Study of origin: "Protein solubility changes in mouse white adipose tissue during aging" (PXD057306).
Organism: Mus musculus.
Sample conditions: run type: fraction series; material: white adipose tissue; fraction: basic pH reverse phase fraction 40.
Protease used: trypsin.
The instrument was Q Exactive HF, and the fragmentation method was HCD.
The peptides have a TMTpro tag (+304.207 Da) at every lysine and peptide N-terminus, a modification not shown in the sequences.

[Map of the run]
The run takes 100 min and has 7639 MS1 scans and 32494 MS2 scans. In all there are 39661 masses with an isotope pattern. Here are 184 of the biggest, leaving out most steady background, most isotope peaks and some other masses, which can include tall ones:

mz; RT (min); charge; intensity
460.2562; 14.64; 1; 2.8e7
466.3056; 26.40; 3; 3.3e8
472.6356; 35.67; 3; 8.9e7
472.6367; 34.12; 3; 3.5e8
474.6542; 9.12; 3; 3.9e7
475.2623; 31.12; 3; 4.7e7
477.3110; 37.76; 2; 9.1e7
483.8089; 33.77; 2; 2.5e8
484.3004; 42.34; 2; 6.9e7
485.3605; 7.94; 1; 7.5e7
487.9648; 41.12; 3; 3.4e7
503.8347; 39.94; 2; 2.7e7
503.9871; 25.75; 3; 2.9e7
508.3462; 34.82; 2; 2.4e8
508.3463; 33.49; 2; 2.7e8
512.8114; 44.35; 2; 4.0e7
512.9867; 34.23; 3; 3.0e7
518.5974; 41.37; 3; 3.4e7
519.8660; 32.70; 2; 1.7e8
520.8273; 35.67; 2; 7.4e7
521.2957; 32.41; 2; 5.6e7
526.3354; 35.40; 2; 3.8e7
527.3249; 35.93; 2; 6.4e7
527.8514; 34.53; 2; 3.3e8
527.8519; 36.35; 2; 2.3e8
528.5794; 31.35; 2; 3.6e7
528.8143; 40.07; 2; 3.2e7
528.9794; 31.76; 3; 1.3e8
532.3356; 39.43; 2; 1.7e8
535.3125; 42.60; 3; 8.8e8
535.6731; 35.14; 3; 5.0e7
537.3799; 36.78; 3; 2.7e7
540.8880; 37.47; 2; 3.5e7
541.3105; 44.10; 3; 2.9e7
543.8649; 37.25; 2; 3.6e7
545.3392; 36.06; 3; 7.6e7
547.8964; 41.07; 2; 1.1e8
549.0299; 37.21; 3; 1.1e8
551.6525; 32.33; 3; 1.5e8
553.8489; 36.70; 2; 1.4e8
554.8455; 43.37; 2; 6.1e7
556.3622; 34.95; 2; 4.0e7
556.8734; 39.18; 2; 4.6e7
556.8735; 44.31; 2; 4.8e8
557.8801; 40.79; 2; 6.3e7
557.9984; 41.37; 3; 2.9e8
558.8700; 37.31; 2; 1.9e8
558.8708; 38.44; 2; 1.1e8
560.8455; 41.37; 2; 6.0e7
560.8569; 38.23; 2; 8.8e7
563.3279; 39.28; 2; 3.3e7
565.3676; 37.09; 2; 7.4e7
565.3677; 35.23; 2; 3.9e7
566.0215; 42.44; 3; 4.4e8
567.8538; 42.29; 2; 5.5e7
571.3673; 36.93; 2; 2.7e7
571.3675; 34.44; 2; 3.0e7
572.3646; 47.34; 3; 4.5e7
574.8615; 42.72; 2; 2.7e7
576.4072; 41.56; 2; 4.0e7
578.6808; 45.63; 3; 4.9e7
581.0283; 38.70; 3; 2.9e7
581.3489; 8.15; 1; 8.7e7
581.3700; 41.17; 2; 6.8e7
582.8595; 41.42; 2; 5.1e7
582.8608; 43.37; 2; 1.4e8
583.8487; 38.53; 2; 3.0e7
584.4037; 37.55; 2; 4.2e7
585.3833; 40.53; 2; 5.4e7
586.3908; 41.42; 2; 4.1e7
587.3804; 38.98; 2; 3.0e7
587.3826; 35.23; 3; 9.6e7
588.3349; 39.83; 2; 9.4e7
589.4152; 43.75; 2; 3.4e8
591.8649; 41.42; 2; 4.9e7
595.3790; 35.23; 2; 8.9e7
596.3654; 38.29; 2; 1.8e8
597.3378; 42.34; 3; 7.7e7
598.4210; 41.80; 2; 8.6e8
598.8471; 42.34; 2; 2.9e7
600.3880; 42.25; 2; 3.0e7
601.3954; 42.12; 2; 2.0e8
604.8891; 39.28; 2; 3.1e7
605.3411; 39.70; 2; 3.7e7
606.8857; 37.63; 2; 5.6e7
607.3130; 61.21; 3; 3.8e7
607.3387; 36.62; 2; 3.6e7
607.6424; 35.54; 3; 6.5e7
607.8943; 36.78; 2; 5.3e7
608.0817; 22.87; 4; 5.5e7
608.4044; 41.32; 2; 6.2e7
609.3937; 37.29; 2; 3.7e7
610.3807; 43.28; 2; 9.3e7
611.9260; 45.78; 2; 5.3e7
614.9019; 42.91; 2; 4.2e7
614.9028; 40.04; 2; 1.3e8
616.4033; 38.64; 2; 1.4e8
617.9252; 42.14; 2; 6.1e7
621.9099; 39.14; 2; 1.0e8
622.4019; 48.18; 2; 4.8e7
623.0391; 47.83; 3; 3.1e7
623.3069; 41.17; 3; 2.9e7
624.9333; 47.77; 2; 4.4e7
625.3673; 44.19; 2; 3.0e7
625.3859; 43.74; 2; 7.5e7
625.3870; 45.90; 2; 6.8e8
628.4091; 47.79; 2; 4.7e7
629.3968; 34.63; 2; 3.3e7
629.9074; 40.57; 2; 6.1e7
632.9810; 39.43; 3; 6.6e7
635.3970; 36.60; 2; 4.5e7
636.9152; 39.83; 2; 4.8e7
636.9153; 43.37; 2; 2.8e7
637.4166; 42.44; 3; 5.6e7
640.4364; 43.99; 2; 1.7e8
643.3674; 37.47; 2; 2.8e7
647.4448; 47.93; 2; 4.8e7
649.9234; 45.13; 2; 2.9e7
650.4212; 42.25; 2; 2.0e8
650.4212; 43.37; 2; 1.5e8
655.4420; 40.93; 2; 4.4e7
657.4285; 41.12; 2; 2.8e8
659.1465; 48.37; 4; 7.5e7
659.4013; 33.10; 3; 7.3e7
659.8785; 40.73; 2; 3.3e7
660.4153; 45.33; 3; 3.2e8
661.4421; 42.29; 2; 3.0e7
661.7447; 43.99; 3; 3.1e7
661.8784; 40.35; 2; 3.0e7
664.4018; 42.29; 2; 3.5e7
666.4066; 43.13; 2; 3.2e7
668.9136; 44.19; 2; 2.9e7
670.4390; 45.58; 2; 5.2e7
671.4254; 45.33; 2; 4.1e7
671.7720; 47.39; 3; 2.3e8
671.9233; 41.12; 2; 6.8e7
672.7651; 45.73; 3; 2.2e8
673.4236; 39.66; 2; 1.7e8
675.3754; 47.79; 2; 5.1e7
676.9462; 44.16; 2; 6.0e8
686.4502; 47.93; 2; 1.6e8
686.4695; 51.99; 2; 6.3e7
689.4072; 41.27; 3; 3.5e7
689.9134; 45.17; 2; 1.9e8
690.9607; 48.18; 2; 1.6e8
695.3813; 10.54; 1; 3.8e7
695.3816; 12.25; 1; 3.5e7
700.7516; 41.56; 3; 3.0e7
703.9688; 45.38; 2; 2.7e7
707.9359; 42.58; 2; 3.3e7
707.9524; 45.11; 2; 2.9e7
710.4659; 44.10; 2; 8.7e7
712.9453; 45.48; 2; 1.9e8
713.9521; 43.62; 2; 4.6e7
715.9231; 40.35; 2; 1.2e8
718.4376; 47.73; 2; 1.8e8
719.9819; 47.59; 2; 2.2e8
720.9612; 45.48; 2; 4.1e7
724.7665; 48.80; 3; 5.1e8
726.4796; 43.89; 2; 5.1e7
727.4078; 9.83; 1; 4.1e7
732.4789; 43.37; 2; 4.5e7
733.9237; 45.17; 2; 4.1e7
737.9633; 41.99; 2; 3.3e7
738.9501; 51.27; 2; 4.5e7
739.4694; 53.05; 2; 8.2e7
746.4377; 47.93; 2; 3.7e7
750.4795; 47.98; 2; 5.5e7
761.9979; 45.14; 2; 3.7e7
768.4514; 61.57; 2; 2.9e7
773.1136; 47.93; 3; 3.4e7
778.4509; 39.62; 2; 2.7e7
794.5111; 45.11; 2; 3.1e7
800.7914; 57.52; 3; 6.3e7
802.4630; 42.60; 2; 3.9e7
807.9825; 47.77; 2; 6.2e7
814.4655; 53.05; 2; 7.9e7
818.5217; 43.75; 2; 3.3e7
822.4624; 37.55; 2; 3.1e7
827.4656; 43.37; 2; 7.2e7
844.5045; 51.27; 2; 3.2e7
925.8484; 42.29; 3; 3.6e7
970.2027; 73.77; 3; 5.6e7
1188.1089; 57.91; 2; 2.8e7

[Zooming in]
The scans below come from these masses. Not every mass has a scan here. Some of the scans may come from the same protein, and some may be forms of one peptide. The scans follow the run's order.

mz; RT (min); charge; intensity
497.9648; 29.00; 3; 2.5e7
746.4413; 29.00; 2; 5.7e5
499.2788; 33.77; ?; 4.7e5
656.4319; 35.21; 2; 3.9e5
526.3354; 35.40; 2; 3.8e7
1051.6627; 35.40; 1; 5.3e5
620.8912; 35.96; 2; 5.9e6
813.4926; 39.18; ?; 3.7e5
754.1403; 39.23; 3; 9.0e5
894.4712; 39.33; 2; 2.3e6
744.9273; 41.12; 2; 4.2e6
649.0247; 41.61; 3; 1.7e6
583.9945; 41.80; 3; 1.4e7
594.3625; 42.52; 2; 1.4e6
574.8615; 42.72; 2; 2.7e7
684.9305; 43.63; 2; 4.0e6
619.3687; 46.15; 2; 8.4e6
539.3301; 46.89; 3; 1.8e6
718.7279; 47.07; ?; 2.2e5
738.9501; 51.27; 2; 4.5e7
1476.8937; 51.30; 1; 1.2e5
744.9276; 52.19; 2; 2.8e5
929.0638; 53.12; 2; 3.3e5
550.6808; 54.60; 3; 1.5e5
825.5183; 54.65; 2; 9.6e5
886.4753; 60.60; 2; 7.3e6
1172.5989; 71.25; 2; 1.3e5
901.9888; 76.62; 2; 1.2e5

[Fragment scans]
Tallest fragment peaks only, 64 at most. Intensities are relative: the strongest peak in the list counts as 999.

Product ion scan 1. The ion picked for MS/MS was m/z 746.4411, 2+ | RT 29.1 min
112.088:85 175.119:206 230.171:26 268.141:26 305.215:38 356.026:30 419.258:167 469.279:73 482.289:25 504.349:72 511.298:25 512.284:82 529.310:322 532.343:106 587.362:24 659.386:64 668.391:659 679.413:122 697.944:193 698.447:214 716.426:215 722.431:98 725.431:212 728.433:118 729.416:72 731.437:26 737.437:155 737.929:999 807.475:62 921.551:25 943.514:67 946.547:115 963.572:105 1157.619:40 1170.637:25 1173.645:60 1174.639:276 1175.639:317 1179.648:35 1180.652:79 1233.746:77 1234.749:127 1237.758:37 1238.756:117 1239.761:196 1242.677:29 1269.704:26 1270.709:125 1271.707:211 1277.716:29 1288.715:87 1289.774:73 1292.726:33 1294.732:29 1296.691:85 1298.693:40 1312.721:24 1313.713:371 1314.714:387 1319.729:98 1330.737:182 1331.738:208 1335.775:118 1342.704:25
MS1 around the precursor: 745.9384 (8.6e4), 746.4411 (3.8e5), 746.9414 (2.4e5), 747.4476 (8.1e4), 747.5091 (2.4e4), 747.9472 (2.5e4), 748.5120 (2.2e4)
Annotated peaks:
112.088,immonium R-NH3
175.119,y1
305.215,tag ion
419.258,b1
482.289,b5²⁺
504.349,a2
511.298,y5-H2O
512.284,y5-NH3
529.310,y5
532.343,b2
587.362,b7²⁺
659.386,b9²⁺
668.391,y6-NH3
679.413,b3
737.437,prec-H2O²⁺
737.929,prec-NH3²⁺
807.475,b4
943.514,y8-NH3
946.547,b5-NH3
963.572,b5
Proposed sequence: NIFQRPLGSR (99%)
Source protein: Collagen alpha-3(VI) chain (Col6a3, E9PWQ3)

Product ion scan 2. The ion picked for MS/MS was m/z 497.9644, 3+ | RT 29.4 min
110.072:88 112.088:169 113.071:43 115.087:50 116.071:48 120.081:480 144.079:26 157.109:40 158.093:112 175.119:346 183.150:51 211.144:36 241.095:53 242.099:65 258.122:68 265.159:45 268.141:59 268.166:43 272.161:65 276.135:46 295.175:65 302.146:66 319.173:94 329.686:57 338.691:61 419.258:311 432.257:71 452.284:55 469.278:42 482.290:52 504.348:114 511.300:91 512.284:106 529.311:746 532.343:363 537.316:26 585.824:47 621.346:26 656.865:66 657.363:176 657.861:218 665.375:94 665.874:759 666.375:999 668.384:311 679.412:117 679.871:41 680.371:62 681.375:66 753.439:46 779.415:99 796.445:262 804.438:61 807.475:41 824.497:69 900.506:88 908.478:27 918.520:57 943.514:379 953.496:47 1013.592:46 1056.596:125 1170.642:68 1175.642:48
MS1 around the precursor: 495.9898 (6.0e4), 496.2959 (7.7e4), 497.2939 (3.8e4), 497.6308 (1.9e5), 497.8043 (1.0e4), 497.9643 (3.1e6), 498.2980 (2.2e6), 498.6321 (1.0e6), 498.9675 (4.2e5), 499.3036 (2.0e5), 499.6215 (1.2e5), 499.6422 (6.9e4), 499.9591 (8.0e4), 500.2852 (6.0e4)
The same neutral mass as scan 1, in a different charge state and at about the same time. Shared peaks include scan 1's b1, b2, b3, b4, b5²⁺, y1 and y5.
Annotated peaks:
112.088,immonium R-NH3
120.081,immonium F
157.109,y1-H2O
158.093,y1-NH3
175.119,y1
183.150,internal-PL-CO
211.144,internal-PL
265.159,y5²⁺
268.166,internal-PLG
276.135,internal-FQ
302.146,y3-NH3
319.173,y3
419.258,b1
432.257,y4
482.290,b5²⁺
504.348,a2
511.300,y5-H2O
512.284,y5-NH3
529.311,y5
532.343,b2
537.316,y9²⁺
668.384,y6-NH3
679.412,b3
796.445,y7-NH3
807.475,b4
943.514,y8-NH3
1056.596,y9-NH3
Proposed sequence: NIFQRPLGSR (99%)
Source protein: Collagen alpha-3(VI) chain (Col6a3, E9PWQ3)

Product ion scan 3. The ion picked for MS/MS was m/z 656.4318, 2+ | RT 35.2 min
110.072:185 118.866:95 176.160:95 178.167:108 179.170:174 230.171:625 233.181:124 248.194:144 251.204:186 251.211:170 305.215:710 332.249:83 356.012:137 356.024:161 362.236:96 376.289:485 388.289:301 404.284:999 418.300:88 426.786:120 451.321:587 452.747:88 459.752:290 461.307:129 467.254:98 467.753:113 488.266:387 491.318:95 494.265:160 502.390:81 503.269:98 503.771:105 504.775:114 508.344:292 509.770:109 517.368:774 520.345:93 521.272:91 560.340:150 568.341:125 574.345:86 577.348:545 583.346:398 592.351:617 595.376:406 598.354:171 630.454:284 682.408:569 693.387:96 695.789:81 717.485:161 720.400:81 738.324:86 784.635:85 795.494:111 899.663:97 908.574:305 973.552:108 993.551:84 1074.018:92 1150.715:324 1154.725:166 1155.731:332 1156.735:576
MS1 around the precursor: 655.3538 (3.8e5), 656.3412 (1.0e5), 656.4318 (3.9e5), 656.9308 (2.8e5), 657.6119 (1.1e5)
Annotated peaks:
305.215,tag ion
376.289,a1
404.284,b1
451.321,y1
491.318,y2-NH3
508.344,y2
517.368,b2
595.376,y3
630.454,b3
682.408,y4
717.485,b4
795.494,y5
908.574,y6
Proposed sequence: VLISSGK (95%)
Source protein: Collagen alpha-3(VI) chain (Col6a3, E9PWQ3)

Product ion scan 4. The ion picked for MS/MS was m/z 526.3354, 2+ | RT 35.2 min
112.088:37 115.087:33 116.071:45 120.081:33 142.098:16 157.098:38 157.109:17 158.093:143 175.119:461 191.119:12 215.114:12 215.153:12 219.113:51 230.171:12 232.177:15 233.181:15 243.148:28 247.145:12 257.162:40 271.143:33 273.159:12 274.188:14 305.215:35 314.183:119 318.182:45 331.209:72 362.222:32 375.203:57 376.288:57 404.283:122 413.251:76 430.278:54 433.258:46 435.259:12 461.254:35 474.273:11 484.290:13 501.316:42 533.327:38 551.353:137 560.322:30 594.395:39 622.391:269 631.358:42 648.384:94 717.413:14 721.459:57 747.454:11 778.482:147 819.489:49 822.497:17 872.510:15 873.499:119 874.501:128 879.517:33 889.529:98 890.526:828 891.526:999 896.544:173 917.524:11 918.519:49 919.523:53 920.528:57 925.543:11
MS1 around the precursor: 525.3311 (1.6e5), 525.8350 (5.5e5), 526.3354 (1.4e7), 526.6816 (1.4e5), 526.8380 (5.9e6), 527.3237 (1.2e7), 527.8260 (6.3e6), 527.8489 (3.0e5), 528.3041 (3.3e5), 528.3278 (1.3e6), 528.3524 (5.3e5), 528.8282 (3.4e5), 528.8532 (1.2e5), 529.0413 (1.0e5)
Annotated peaks:
112.088,immonium R-NH3
120.081,immonium F
157.109,y1-H2O
158.093,y1-NH3
175.119,y1
257.162,y2-NH3
274.188,y2
305.215,tag ion
314.183,y3-NH3
318.182,internal-FAV
331.209,y3
375.203,internal-FAVG
376.288,a1
404.283,b1
413.251,y4-NH3
430.278,y4
484.290,y5-NH3
501.316,y5
551.353,b2
594.395,a3
622.391,b3
631.358,y6-NH3
648.384,y6
721.459,b4
778.482,b5
Proposed sequence: VFAVGVR (99%)
Source protein: Collagen alpha-3(VI) chain (Col6a3, E9PWQ3)

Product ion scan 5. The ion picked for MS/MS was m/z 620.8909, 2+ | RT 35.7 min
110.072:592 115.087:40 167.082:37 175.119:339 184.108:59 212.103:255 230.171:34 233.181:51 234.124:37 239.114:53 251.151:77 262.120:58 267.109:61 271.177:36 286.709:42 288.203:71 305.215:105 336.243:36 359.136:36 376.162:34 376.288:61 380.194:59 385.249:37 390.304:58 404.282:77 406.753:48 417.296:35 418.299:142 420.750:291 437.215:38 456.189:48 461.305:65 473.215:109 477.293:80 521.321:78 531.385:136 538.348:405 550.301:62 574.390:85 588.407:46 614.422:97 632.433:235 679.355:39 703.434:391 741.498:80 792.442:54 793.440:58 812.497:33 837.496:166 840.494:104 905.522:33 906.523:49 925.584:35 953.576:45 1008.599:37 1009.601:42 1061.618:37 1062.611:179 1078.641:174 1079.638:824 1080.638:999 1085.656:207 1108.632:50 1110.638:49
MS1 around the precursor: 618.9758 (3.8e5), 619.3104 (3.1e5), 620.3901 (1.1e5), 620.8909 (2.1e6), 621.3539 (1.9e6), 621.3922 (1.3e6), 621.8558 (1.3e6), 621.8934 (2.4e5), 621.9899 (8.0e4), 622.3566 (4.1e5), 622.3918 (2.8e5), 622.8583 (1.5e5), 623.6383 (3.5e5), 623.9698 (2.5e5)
Annotated peaks:
110.072,immonium H
175.119,y1
271.177,y2-NH3
288.203,y2
305.215,tag ion
376.288,a1
380.194,internal-IEH
404.282,b1
420.750,b5²⁺
437.215,internal-GIEH
461.305,b2
477.293,b6²⁺
521.321,y4-NH3
538.348,y4
574.390,b3
703.434,b4
812.497,a5
837.496,y7
840.494,b5
925.584,a6
953.576,b6
Proposed sequence: VGIEHLLR (99%)
Source protein: Collagen alpha-3(VI) chain (Col6a3, E9PWQ3)

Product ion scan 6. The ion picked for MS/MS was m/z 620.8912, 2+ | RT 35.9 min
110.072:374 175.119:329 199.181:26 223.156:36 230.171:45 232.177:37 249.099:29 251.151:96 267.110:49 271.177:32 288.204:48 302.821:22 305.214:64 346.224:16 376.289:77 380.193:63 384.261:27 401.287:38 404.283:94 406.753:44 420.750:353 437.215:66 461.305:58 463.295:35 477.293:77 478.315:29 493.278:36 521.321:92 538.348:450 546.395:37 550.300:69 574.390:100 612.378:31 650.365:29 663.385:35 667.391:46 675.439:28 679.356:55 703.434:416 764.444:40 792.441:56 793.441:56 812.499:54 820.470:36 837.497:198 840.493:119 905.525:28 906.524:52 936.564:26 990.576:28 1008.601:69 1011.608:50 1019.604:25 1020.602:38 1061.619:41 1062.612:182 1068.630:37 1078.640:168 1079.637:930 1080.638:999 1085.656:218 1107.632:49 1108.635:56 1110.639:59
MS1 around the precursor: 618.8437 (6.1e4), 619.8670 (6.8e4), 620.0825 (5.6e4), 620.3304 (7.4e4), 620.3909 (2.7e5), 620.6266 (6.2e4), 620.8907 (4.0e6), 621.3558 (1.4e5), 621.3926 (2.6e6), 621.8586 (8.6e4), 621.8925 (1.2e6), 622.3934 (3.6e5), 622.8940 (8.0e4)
Same precursor as scan 5 and at about the same time. Recurring here: that scan's b4, b5, b5²⁺, b6²⁺, y1, y2, y4 and y7.
Annotated peaks:
110.072,immonium H
175.119,y1
223.156,internal-HL-CO
249.099,internal-EH-H2O
251.151,internal-HL
267.110,internal-EH
271.177,y2-NH3
288.204,y2
305.214,tag ion
376.289,a1
380.193,internal-IEH
384.261,y3-NH3
401.287,y3
404.283,b1
420.750,b5²⁺
437.215,internal-GIEH
461.305,b2
477.293,b6²⁺
493.278,internal-IEHL
521.321,y4-NH3
538.348,y4
546.395,a3
574.390,b3
612.378,prec-NH3²⁺
650.365,y5-NH3
667.391,y5
675.439,a4
703.434,b4
812.499,a5
820.470,y7-NH3
837.497,y7
840.493,b5
Proposed sequence: VGIEHLLR (99%)
Source protein: Collagen alpha-3(VI) chain (Col6a3, E9PWQ3)

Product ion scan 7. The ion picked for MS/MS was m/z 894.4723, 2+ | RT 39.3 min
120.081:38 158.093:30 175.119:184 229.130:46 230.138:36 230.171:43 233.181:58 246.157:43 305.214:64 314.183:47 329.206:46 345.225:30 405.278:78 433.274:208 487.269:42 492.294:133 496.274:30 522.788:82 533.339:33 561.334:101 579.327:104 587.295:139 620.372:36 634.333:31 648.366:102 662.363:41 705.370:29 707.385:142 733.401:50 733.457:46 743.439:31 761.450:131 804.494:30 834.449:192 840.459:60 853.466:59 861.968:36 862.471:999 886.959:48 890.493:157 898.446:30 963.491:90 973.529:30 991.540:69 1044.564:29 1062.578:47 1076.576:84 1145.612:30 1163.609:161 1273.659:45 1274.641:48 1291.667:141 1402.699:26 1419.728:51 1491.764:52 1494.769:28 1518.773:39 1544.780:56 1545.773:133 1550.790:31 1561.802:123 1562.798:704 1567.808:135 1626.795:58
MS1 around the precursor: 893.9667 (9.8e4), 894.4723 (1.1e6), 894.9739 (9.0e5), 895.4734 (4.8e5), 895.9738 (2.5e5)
Annotated peaks:
120.081,immonium F
158.093,y1-NH3
175.119,y1
229.130,y2-NH3
246.157,y2
305.214,tag ion
345.225,y3
405.278,a1
433.274,b1
492.294,y4
533.339,a2
561.334,b2
579.327,y5
620.372,a3
648.366,b3
662.363,y6-CH4SO
733.401,y7-CH4SO
733.457,a4
743.439,b4-H2O
761.450,b4
834.449,y8-CH4SO
862.471,prec-CH4SO²⁺
890.493,b5
898.446,y8
963.491,y9-CH4SO
973.529,b6-H2O
991.540,b6
1044.564,b7-H2O
1062.578,b7
1076.576,y10-CH4SO
1145.612,b8-CH4SO
1163.609,y11-CH4SO
1291.667,y12-CH4SO
Proposed sequence: QQSLETAM[+15.9949]SFVAR (99%)
Source protein: Collagen alpha-3(VI) chain (Col6a3, E9PWQ3)

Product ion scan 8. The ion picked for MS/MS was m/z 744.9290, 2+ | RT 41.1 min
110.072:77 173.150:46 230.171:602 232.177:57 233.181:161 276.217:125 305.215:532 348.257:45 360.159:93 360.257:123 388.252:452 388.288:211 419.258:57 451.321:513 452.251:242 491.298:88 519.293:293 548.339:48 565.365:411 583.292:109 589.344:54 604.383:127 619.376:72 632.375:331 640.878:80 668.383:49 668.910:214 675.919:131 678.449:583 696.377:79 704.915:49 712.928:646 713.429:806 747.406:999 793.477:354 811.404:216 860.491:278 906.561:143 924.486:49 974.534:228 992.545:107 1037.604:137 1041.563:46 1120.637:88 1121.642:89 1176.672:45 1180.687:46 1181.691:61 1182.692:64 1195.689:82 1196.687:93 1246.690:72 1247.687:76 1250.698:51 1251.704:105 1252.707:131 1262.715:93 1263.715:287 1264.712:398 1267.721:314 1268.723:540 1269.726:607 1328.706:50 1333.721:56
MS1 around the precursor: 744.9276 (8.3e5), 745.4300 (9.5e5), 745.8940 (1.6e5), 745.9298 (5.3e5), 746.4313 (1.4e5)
Annotated peaks:
305.215,tag ion
360.159,internal-MLD
451.321,y1
452.251,b1
519.293,b2-CH4SO
548.339,y2-NH3
565.365,y2
583.292,b2
632.375,b3-CH4SO
668.383,a3
678.449,y3
696.377,b3
712.928,prec-CH4SO²⁺
713.429,prec-CH4SO²⁺ iso1
747.406,b4-CH4SO
793.477,y4
811.404,b4
860.491,b5-CH4SO
906.561,y5
924.486,b5
974.534,b6-CH4SO
1037.604,y6
Proposed sequence: M[+15.9949]MLDLNK (99%)
Source protein: Trifunctional enzyme subunit beta, mitochondrial (Hadhb, Q99JY0)

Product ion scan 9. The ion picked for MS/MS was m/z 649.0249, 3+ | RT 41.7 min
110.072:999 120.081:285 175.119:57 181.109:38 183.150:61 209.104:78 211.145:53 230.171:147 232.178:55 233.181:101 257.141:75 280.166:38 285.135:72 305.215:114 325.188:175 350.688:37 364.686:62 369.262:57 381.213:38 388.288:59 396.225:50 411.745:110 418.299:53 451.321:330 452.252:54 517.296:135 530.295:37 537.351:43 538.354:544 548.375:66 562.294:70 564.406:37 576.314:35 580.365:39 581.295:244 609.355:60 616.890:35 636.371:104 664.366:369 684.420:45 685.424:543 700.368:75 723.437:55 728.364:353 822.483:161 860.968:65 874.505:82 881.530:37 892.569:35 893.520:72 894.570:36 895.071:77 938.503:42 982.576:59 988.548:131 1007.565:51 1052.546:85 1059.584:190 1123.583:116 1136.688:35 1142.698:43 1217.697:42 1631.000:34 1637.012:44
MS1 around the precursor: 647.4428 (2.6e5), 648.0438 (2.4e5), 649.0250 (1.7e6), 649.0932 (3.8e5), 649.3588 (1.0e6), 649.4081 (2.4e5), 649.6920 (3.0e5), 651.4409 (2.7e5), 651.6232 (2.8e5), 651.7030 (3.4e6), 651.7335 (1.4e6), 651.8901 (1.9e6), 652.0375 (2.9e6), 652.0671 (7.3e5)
Annotated peaks:
110.072,immonium H
120.081,immonium F
181.109,internal-AH-CO
183.150,internal-PL-CO
209.104,internal-AH
211.145,internal-PL
257.141,internal-HF-CO
285.135,internal-HF
305.215,tag ion
325.188,internal-PLN
396.225,internal-PLNA
411.745,y4²⁺
451.321,y1
452.252,b1
517.296,b2-CH4SO
538.354,y2
581.295,b2
609.355,y8²⁺
664.366,b3-CH4SO
685.424,y3
700.368,a3
728.364,b3
822.483,y4
874.505,b5-CH4SO
893.520,y5
938.503,b5
988.548,b6-CH4SO
1007.565,y6
1052.546,b6
1059.584,b7-CH4SO
1123.583,b7
1217.697,y8
Proposed sequence: M[+15.9949]EFPLNAHFSK (99%)
Source protein: Collagen alpha-3(VI) chain (Col6a3, E9PWQ3)

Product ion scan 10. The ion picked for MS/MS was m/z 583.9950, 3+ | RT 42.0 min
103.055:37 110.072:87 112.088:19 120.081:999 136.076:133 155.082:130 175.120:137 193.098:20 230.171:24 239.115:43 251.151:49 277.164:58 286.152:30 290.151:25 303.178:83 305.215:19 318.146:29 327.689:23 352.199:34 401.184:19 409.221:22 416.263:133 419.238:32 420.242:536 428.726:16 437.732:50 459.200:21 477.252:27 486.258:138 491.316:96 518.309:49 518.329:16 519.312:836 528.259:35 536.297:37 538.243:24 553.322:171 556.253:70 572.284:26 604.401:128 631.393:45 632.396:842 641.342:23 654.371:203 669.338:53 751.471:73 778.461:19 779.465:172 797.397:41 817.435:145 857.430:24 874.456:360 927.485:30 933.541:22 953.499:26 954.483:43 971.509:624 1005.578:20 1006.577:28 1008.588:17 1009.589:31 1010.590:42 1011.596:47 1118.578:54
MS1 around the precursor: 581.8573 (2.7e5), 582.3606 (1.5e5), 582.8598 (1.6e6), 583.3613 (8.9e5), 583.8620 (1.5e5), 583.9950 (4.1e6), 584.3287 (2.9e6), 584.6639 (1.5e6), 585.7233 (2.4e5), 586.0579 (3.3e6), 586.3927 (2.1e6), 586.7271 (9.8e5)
Annotated peaks:
110.072,immonium H
112.088,immonium R-NH3
120.081,immonium F
136.076,immonium Y
155.082,internal-PG
175.120,y1
239.115,internal-TH
251.151,internal-HL
277.164,y4²⁺
286.152,y2-NH3
303.178,y2
305.215,tag ion
318.146,internal-PGY
327.689,y5²⁺
352.199,internal-THL
409.221,y6²⁺
416.263,y3
420.242,b1
428.726,y7-H2O²⁺
437.732,y7²⁺
459.200,internal-GYTH
477.252,y8-H2O²⁺
486.258,y8²⁺
491.316,a2
519.312,b2
536.297,y4-NH3
553.322,y4
556.253,internal-PGYTH
604.401,a3
632.396,b3
654.371,y5
669.338,internal-PGYTHL
751.471,a4
779.465,b4
817.435,y6
857.430,y7-NH3
874.456,y7
933.541,b6
953.499,y8-H2O
954.483,y8-NH3
971.509,y8
1118.578,y9
Proposed sequence: DVLFPGYTHLQR (99%)
Source protein: Argininosuccinate lyase (Asl, Q91YI0)

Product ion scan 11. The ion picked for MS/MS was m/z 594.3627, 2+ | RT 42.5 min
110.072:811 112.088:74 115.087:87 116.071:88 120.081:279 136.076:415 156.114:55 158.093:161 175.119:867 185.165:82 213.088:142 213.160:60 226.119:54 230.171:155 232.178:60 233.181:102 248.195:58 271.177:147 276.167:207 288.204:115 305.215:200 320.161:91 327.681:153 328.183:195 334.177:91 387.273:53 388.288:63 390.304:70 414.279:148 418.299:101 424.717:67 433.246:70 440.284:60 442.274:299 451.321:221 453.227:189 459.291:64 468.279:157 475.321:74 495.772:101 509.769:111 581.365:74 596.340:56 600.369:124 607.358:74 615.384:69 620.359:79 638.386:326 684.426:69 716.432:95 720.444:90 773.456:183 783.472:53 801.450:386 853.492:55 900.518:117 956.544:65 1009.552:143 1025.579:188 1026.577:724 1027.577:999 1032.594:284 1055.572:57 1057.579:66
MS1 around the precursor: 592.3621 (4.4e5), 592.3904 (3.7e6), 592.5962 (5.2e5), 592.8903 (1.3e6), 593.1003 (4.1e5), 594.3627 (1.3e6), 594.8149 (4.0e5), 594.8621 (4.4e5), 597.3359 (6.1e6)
Annotated peaks:
112.088,immonium R-NH3
136.076,immonium Y
158.093,y1-NH3
175.119,y1
271.177,y2-NH3
288.204,y2
305.215,tag ion
320.161,internal-GYV
334.177,internal-IGY
387.273,y3
433.246,internal-IGYV
440.284,a1
468.279,b1
581.365,b2
607.358,y5
638.386,b3
720.444,y6
773.456,a4
801.450,b4
900.518,b5
Proposed sequence: YIGYVIR (99%)
Source protein: Collagen alpha-3(VI) chain (Col6a3, E9PWQ3)

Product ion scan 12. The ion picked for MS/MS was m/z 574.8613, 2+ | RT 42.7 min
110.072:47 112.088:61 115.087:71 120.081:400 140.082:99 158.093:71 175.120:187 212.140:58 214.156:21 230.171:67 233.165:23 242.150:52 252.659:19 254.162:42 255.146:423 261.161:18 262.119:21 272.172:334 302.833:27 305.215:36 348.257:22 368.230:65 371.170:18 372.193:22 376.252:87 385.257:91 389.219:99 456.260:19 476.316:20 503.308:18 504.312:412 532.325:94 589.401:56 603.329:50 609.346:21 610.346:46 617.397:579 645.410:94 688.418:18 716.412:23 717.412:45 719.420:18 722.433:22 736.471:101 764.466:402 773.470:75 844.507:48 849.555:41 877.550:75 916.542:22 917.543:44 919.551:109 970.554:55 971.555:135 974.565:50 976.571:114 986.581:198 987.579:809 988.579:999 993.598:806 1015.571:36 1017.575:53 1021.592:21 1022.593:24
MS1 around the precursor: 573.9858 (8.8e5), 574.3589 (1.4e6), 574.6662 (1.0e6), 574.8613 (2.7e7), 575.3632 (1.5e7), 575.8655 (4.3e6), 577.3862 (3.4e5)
Annotated peaks:
112.088,immonium R-NH3
120.081,immonium F
158.093,y1-NH3
175.120,y1
214.156,internal-QL-CO
233.165,internal-LF-CO
242.150,internal-QL
254.162,y2-H2O
255.146,y2-NH3
261.161,internal-LF
272.172,y2
305.215,tag ion
348.257,a1
368.230,y3-NH3
376.252,b1
385.257,y3
389.219,internal-QLF
476.316,a2
504.312,b2
532.325,y4
589.401,a3
617.397,b3
645.410,y5
736.471,a4
764.466,b4
773.470,y6
849.555,a5
877.550,b5
Proposed sequence: AQLFLPR (99%)
Source protein: Ecto-ADP-ribosyltransferase 3 (Art3, Q8R2G4)

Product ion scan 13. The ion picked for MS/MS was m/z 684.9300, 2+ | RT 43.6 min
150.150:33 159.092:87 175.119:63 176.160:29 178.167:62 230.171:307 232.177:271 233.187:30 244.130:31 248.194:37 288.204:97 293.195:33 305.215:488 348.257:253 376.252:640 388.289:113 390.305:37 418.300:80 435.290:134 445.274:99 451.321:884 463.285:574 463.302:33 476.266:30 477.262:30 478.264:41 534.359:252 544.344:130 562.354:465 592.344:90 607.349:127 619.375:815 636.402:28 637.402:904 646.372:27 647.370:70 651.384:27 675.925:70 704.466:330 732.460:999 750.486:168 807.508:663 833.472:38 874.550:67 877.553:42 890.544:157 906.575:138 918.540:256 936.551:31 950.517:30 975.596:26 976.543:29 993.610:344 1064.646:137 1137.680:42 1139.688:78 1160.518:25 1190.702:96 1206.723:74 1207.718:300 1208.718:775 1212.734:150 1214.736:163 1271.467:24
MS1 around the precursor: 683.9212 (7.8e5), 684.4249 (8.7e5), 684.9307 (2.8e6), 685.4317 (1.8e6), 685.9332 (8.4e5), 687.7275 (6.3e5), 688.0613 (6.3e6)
Annotated peaks:
159.092,immonium W
305.215,tag ion
451.321,y1
534.359,a3
544.344,b3-H2O
562.354,b3
619.375,b4
637.402,y2
675.925,prec-H2O²⁺
704.466,a5
732.460,b5
750.486,y3
807.508,y4
890.544,a6
918.540,b6
Proposed sequence: GLSGIWK (85%)
Source protein: Uncharacterized protein (Cfap70, Q9D3P3)

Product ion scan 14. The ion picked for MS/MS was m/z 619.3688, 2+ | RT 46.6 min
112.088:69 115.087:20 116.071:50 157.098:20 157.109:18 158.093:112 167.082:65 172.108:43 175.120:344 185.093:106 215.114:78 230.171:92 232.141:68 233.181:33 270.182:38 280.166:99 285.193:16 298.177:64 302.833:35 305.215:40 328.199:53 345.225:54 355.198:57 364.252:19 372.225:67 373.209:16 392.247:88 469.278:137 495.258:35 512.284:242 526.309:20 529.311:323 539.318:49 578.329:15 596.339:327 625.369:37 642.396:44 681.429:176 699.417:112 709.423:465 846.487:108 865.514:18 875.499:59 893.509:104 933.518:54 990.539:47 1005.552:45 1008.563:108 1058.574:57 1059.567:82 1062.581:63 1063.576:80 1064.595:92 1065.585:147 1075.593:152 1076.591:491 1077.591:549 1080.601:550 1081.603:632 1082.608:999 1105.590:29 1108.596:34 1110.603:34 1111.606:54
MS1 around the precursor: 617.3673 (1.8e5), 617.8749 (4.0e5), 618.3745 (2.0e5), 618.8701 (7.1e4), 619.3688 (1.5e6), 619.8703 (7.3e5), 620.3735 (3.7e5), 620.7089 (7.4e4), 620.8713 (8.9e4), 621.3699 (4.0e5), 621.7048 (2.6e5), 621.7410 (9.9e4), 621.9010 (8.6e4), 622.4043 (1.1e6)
Annotated peaks:
112.088,immonium R-NH3
157.109,y1-H2O
158.093,y1-NH3
175.120,y1
215.114,y2-NH3
232.141,y2
280.166,internal-LPS-H2O
298.177,internal-LPS
305.215,tag ion
328.199,y3-NH3
345.225,y3
355.198,internal-GLPS
364.252,a1
392.247,b1
512.284,y5-NH3
529.311,y5
539.318,b2
578.329,b3-H2O
596.339,b3
625.369,y6-NH3
642.396,y6
681.429,a4
699.417,y7
709.423,b4
846.487,y8
865.514,a6
875.499,b6-H2O
893.509,b6
Proposed sequence: SFGLPSIGR (99%)
Source protein: Propionyl-CoA carboxylase alpha chain, mitochondrial (Pcca, Q91ZA3)

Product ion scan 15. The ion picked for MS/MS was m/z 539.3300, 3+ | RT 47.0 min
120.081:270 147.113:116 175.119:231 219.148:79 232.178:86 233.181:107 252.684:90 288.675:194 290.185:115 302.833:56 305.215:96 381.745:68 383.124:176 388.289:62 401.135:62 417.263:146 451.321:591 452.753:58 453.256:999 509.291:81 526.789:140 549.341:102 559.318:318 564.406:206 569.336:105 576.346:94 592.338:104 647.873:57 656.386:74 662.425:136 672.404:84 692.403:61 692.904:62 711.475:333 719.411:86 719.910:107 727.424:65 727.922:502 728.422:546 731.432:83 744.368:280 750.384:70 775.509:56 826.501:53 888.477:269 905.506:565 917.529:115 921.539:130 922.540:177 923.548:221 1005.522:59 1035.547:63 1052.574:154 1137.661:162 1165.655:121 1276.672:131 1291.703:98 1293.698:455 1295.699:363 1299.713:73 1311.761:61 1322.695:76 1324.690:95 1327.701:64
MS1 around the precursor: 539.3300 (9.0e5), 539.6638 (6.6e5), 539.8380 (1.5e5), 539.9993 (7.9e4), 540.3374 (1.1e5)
Annotated peaks:
120.081,immonium F
288.675,b2²⁺
305.215,tag ion
451.321,y1
453.256,b5²⁺
526.789,b6²⁺
559.318,b2-NH3
564.406,y2
569.336,y7-H2O²⁺
576.346,b2
672.404,b3-NH3
711.475,y3
826.501,y4
888.477,b5-NH3
905.506,b5
1035.547,b6-NH3
1052.574,b6
1137.661,y7-H2O
1165.655,b7
Proposed sequence: RDLTDFLK (98%)
Source protein: Collagen alpha-3(VI) chain (Col6a3, E9PWQ3)

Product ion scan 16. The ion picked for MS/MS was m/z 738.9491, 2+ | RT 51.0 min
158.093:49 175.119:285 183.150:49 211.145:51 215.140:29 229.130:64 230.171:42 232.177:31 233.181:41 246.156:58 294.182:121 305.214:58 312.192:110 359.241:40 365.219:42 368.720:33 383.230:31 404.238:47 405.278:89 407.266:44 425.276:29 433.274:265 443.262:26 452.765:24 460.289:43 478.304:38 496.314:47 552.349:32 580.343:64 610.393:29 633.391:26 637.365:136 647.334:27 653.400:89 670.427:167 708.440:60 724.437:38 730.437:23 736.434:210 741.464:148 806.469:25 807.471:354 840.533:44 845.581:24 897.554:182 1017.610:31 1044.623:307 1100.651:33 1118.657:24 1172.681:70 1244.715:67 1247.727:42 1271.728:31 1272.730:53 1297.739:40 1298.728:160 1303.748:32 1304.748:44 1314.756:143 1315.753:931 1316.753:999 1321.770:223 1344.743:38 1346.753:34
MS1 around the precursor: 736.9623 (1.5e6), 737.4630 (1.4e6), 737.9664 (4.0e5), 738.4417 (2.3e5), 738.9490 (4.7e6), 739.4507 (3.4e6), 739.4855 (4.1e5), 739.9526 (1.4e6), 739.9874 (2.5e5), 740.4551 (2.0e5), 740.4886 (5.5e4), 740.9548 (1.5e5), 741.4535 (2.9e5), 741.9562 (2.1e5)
Annotated peaks:
158.093,y1-NH3
175.119,y1
183.150,internal-PL-CO
211.145,internal-PL
215.140,internal-LT
229.130,y2-NH3
246.156,y2
294.182,internal-PLT-H2O
305.214,tag ion
312.192,internal-PLT
359.241,y3
383.230,internal-APLT
405.278,a1
425.276,internal-PLTI
433.274,b1
443.262,y4-NH3
460.289,y4
496.314,internal-PLTIA
552.349,a2
580.343,b2
637.365,b3
653.400,y6-NH3
670.427,y6
708.440,a4
724.437,y7-NH3
730.437,prec-NH3²⁺
736.434,b4
741.464,y7
807.471,b5
840.533,y8
897.554,y9
1017.610,b7
1044.623,y10
1100.651,b8-H2O
1118.657,b8
Proposed sequence: QFGVAPLTIAR (99%)
Source protein: Collagen alpha-3(VI) chain (Col6a3, E9PWQ3)

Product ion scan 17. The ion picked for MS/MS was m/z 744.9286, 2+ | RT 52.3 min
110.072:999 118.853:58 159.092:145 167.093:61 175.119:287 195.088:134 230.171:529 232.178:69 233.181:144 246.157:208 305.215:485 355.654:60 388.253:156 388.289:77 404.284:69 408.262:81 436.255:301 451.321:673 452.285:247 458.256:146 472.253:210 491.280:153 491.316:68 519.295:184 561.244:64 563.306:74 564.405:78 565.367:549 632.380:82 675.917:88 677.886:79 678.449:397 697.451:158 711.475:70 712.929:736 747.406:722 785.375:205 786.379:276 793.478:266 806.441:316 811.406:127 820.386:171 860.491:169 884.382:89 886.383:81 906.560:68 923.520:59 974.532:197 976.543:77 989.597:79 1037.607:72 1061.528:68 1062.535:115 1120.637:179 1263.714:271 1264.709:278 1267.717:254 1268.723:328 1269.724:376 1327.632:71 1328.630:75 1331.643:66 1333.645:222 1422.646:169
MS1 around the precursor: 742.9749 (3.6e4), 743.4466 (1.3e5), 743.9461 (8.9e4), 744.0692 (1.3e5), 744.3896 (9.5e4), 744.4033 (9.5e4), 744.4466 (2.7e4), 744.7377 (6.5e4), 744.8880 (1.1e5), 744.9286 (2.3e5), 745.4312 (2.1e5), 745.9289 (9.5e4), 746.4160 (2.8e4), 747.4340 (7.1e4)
Same precursor as scan 8, but 11 min later. A modification may sit on another residue here, which would move the fragments between the two sites. The peaks in common include scan 8's b4, y1, y2, y3, y4 and y5.
Annotated peaks:
305.215,tag ion
408.262,a1
436.255,b1
451.321,y1
519.295,b2-CH4SO
565.367,y2
632.380,b3-CH4SO
678.449,y3
712.929,prec-CH4SO²⁺
747.406,b4-CH4SO
793.478,y4
811.406,b4
860.491,b5-CH4SO
906.560,y5
974.532,b6-CH4SO
989.597,y6-CH4SO
Proposed sequence: MM[+15.9949]LDLNK (60%); else M[+15.9949]MLDLNK (35%)
Same sequence; the site is what is uncertain.
Source protein: Trifunctional enzyme subunit beta, mitochondrial (Hadhb, Q99JY0)

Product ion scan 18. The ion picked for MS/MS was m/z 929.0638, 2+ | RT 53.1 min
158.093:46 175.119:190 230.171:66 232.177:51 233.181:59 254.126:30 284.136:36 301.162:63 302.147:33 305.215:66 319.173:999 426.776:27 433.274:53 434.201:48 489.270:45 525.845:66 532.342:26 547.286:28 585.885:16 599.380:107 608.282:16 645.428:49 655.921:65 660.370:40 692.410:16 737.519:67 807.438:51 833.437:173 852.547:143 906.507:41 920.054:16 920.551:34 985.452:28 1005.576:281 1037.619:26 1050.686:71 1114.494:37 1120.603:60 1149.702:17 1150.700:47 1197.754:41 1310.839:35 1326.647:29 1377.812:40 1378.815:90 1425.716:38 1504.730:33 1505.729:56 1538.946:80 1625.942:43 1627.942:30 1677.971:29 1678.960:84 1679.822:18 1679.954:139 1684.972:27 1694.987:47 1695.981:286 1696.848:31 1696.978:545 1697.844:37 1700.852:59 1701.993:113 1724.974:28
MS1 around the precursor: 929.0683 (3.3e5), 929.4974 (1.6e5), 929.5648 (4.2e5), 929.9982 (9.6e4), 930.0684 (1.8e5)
Annotated peaks:
158.093,y1-NH3
175.119,y1
301.162,y3-H2O
302.147,y3-NH3
305.215,tag ion
319.173,y3
434.201,y4
489.270,internal-FLID
547.286,y5
599.380,b5²⁺
655.921,b6²⁺
660.370,y6
737.519,b1
807.438,y7
852.547,b2
906.507,y8
920.054,prec-H2O²⁺
920.551,prec-NH3²⁺
1005.576,y9
1050.686,b4
1120.603,y10
1197.754,b5
1310.839,b6
1538.946,b8
Proposed sequence: KDVVFLIDGSR (99%)
Source protein: Collagen alpha-3(VI) chain (Col6a3, E9PWQ3)

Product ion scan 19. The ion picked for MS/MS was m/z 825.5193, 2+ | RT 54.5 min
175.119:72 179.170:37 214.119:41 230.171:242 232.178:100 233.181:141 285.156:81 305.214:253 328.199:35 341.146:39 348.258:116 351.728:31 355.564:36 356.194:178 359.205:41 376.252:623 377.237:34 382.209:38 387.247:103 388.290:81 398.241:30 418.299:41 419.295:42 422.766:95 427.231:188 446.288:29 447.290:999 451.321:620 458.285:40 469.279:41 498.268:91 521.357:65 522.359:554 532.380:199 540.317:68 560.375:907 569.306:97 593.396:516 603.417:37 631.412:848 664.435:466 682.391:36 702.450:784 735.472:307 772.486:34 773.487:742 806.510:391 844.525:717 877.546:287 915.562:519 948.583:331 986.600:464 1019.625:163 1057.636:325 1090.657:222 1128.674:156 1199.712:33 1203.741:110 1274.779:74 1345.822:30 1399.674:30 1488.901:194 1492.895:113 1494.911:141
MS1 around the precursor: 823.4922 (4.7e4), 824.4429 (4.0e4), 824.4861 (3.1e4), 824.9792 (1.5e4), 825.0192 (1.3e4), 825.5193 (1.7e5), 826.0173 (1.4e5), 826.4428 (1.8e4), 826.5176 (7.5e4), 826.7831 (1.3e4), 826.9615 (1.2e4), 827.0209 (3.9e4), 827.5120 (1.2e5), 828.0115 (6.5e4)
Annotated peaks:
214.119,internal-AAA
285.156,internal-AAAA
305.214,tag ion
348.258,a1
376.252,b1
419.295,a2
447.290,b2
451.321,y1
522.359,y2
532.380,a3
560.375,b3
593.396,y3
603.417,a4
631.412,b4
664.435,y4
702.450,b5
735.472,y5
773.487,b6
806.510,y6
844.525,b7
877.546,y7
915.562,b8
948.583,y8
986.600,b9
1019.625,y9
1057.636,b10
1090.657,y10
1128.674,b11
1199.712,b12
1203.741,y11
1274.779,y12
Proposed sequence: AAIAAAAAAAAAK (99%)
Source protein: Large ribosomal subunit protein eL14 (Rpl14, Q9CR57)

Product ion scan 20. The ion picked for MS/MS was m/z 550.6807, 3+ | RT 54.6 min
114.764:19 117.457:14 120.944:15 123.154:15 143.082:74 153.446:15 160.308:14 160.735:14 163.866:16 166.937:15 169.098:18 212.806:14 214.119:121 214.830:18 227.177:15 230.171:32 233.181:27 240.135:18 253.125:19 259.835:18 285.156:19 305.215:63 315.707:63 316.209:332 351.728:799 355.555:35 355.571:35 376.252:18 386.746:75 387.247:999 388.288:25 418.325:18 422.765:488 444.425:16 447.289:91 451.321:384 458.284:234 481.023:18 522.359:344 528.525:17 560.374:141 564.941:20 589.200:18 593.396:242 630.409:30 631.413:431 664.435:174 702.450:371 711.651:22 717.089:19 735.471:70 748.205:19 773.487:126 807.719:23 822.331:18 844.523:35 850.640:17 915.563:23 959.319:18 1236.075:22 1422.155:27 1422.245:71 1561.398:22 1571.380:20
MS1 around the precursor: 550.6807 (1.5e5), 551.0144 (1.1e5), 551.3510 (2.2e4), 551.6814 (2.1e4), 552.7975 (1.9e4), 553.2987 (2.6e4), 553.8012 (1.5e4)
The same neutral mass as scan 19, at another charge and at about the same time. The peaks in common include that scan's b6, b7, b8, y1, y2, y3, y4 and y5.
Annotated peaks:
214.119,internal-AAA
285.156,internal-AAAA
305.215,tag ion
376.252,b1
447.289,b2
451.321,y1
522.359,y2
560.374,b3
593.396,y3
631.413,b4
664.435,y4
702.450,b5
735.471,y5
773.487,b6
844.523,b7
915.563,b8
Proposed sequence: AAIAAAAAAAAAK (99%)
Source protein: Large ribosomal subunit protein eL14 (Rpl14, Q9CR57)

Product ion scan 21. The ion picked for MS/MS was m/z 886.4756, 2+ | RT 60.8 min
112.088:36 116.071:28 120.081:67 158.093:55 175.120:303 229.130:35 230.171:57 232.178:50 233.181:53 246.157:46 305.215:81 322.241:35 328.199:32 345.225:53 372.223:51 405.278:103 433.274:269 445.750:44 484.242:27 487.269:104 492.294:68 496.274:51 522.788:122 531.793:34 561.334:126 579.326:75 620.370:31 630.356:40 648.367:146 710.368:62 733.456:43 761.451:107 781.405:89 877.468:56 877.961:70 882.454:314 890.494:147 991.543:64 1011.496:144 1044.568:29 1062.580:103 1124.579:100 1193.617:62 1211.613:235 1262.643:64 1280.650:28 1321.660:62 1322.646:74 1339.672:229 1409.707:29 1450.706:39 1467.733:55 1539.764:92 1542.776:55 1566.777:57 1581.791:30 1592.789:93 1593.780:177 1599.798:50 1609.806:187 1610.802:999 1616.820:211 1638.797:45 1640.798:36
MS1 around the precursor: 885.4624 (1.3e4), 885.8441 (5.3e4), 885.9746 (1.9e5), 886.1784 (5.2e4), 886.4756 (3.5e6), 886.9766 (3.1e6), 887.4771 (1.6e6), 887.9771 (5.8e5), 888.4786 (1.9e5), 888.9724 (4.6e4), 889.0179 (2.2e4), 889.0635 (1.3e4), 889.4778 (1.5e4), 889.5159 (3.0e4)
Relative to scan 7, the neutral mass is about 15.99 Da lighter. The peaks in common include scan 7's b5, b6, b7, y1, y2, y3, y4 and y5. Shifted by that mass: that scan's y8 to 882.454.
Annotated peaks:
112.088,immonium R-NH3
120.081,immonium F
158.093,y1-NH3
175.120,y1
229.130,y2-NH3
246.157,y2
305.215,tag ion
328.199,y3-NH3
345.225,y3
405.278,a1
433.274,b1
492.294,y4
561.334,b2
579.326,y5
620.370,a3
630.356,b3-H2O
648.367,b3
710.368,y6
733.456,a4
761.451,b4
781.405,y7
877.468,prec-H2O²⁺
877.961,prec-NH3²⁺
882.454,y8
890.494,b5
991.543,b6
1011.496,y9
1044.568,b7-H2O
1062.580,b7
1124.579,y10
1193.617,b8
1211.613,y11
1262.643,b9-H2O
1280.650,b9
1321.660,y12-H2O
1322.646,y12-NH3
1339.672,y12
1409.707,b10-H2O
Proposed sequence: QQSLETAMSFVAR (99%)
Source protein: Collagen alpha-3(VI) chain (Col6a3, E9PWQ3)

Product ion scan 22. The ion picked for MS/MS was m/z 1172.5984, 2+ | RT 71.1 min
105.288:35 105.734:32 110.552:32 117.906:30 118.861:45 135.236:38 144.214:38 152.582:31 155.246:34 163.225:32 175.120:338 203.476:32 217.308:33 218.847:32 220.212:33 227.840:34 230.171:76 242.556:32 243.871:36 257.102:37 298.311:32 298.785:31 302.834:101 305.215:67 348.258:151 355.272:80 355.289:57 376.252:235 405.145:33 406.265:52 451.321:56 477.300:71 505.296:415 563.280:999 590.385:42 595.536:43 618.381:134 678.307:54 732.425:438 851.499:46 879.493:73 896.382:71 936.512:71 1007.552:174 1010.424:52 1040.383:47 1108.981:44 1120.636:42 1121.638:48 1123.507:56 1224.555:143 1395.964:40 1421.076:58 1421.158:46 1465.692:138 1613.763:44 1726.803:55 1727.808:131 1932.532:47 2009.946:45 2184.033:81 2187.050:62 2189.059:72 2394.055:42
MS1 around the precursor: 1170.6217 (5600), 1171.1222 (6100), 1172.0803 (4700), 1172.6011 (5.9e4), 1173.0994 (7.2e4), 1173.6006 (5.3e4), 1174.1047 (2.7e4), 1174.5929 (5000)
Annotated peaks:
175.120,y1
305.215,tag ion
348.258,a1
376.252,b1
405.145,internal-SMDA
477.300,a2
505.296,b2
563.280,y5
590.385,a3
618.381,b3
678.307,y6
732.425,b4
851.499,a5
879.493,b5
896.382,y8
936.512,b6
1007.552,b7
1010.424,y9
1120.636,b8
1121.638,b8 iso1
1123.507,y10
1224.555,y11
1465.692,y14
1726.803,y16
Proposed sequence: AELNFGAITLNSMDATSER (99%)
Source protein: Argininosuccinate lyase (Asl, Q91YI0)

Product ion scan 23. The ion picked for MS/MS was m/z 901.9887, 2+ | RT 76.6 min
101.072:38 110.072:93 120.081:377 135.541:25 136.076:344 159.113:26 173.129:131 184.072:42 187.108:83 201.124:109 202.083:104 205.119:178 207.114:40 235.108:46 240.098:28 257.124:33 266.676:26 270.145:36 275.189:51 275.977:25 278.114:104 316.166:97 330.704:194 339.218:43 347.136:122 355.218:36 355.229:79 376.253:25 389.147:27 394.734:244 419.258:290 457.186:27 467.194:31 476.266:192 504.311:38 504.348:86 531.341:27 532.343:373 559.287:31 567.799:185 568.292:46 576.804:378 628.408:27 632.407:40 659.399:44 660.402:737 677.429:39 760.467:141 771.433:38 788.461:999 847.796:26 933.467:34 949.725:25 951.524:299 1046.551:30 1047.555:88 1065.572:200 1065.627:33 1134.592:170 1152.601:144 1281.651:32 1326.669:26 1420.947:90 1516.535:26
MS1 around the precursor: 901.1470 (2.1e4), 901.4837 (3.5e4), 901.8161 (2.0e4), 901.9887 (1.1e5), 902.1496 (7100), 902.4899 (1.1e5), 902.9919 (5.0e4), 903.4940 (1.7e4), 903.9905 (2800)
Annotated peaks:
101.072,immonium Q
120.081,immonium F
136.076,immonium Y
173.129,internal-SL-CO
184.072,internal-NS-H2O
187.108,y2-H2O
201.124,internal-SL
202.083,internal-NS
205.119,y2
207.114,internal-SF-CO
235.108,internal-SF
257.124,internal-QQ
278.114,internal-YN
419.258,b1
504.348,a2
532.343,b2
632.407,a3
660.402,b3
760.467,a4
771.433,b4-NH3
788.461,b4
951.524,b5
1047.555,b6-H2O
1065.572,b6
1134.592,b7-H2O
1152.601,b7
1281.651,b8-H2O
Proposed sequence: NIQQYNSFVSLSV (99%)
Source protein: cAMP-dependent protein kinase type I-alpha regulatory subunit (Prkar1a, Q9DBC7)

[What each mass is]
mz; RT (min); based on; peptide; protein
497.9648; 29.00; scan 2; NIFQRPLGSR; Col6a3
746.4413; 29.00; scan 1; NIFQRPLGSR; Col6a3
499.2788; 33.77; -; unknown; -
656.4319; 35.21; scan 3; VLISSGK; Col6a3
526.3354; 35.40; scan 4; VFAVGVR; Col6a3
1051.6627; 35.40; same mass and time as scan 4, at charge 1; VFAVGVR; Col6a3
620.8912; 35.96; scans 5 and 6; VGIEHLLR; Col6a3
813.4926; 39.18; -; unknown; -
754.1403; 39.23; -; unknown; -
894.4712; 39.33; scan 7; QQSLETAM[+15.9949]SFVAR; Col6a3
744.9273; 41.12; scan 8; M[+15.9949]MLDLNK; Hadhb
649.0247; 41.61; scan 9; M[+15.9949]EFPLNAHFSK; Col6a3
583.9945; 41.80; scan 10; DVLFPGYTHLQR; Asl
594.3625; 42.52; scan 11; YIGYVIR; Col6a3
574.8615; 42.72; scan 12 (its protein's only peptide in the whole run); AQLFLPR; Art3 (rests on one peptide)
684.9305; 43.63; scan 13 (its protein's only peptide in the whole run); GLSGIWK; Cfap70 (rests on one peptide)
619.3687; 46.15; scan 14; SFGLPSIGR; Pcca
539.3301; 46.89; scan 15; RDLTDFLK; Col6a3
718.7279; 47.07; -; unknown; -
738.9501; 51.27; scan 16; QFGVAPLTIAR; Col6a3
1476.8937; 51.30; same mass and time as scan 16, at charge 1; QFGVAPLTIAR; Col6a3
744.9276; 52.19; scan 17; MM[+15.9949]LDLNK (site uncertain); Hadhb
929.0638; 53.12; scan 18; KDVVFLIDGSR; Col6a3
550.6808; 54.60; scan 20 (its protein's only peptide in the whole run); AAIAAAAAAAAAK; Rpl14 (rests on one peptide)
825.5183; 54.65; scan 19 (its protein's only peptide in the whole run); AAIAAAAAAAAAK; Rpl14 (rests on one peptide)
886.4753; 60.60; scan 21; QQSLETAMSFVAR; Col6a3
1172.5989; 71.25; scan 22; AELNFGAITLNSMDATSER; Asl
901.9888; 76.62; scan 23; NIQQYNSFVSLSV; Prkar1a

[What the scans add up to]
- Scans 1, 2, 3, 4, 5, 6, 7, 9, 11, 15, 16, 18 and 21: 10 peptides of Collagen alpha-3(VI) chain (Col6a3, E9PWQ3). These scans cover residues 1229-1239, 1279-1289, 1319-1328, 1338-1344, 1358-1368, 1718-1725, 1770-1776, 2481-2493, 2569-2576 and 2638-2644 of its 3284 residues.
- Scans 10 and 22: 2 peptides of Argininosuccinate lyase (Asl, Q91YI0). These scans cover residues 152-163 and 218-236 of its 464 residues.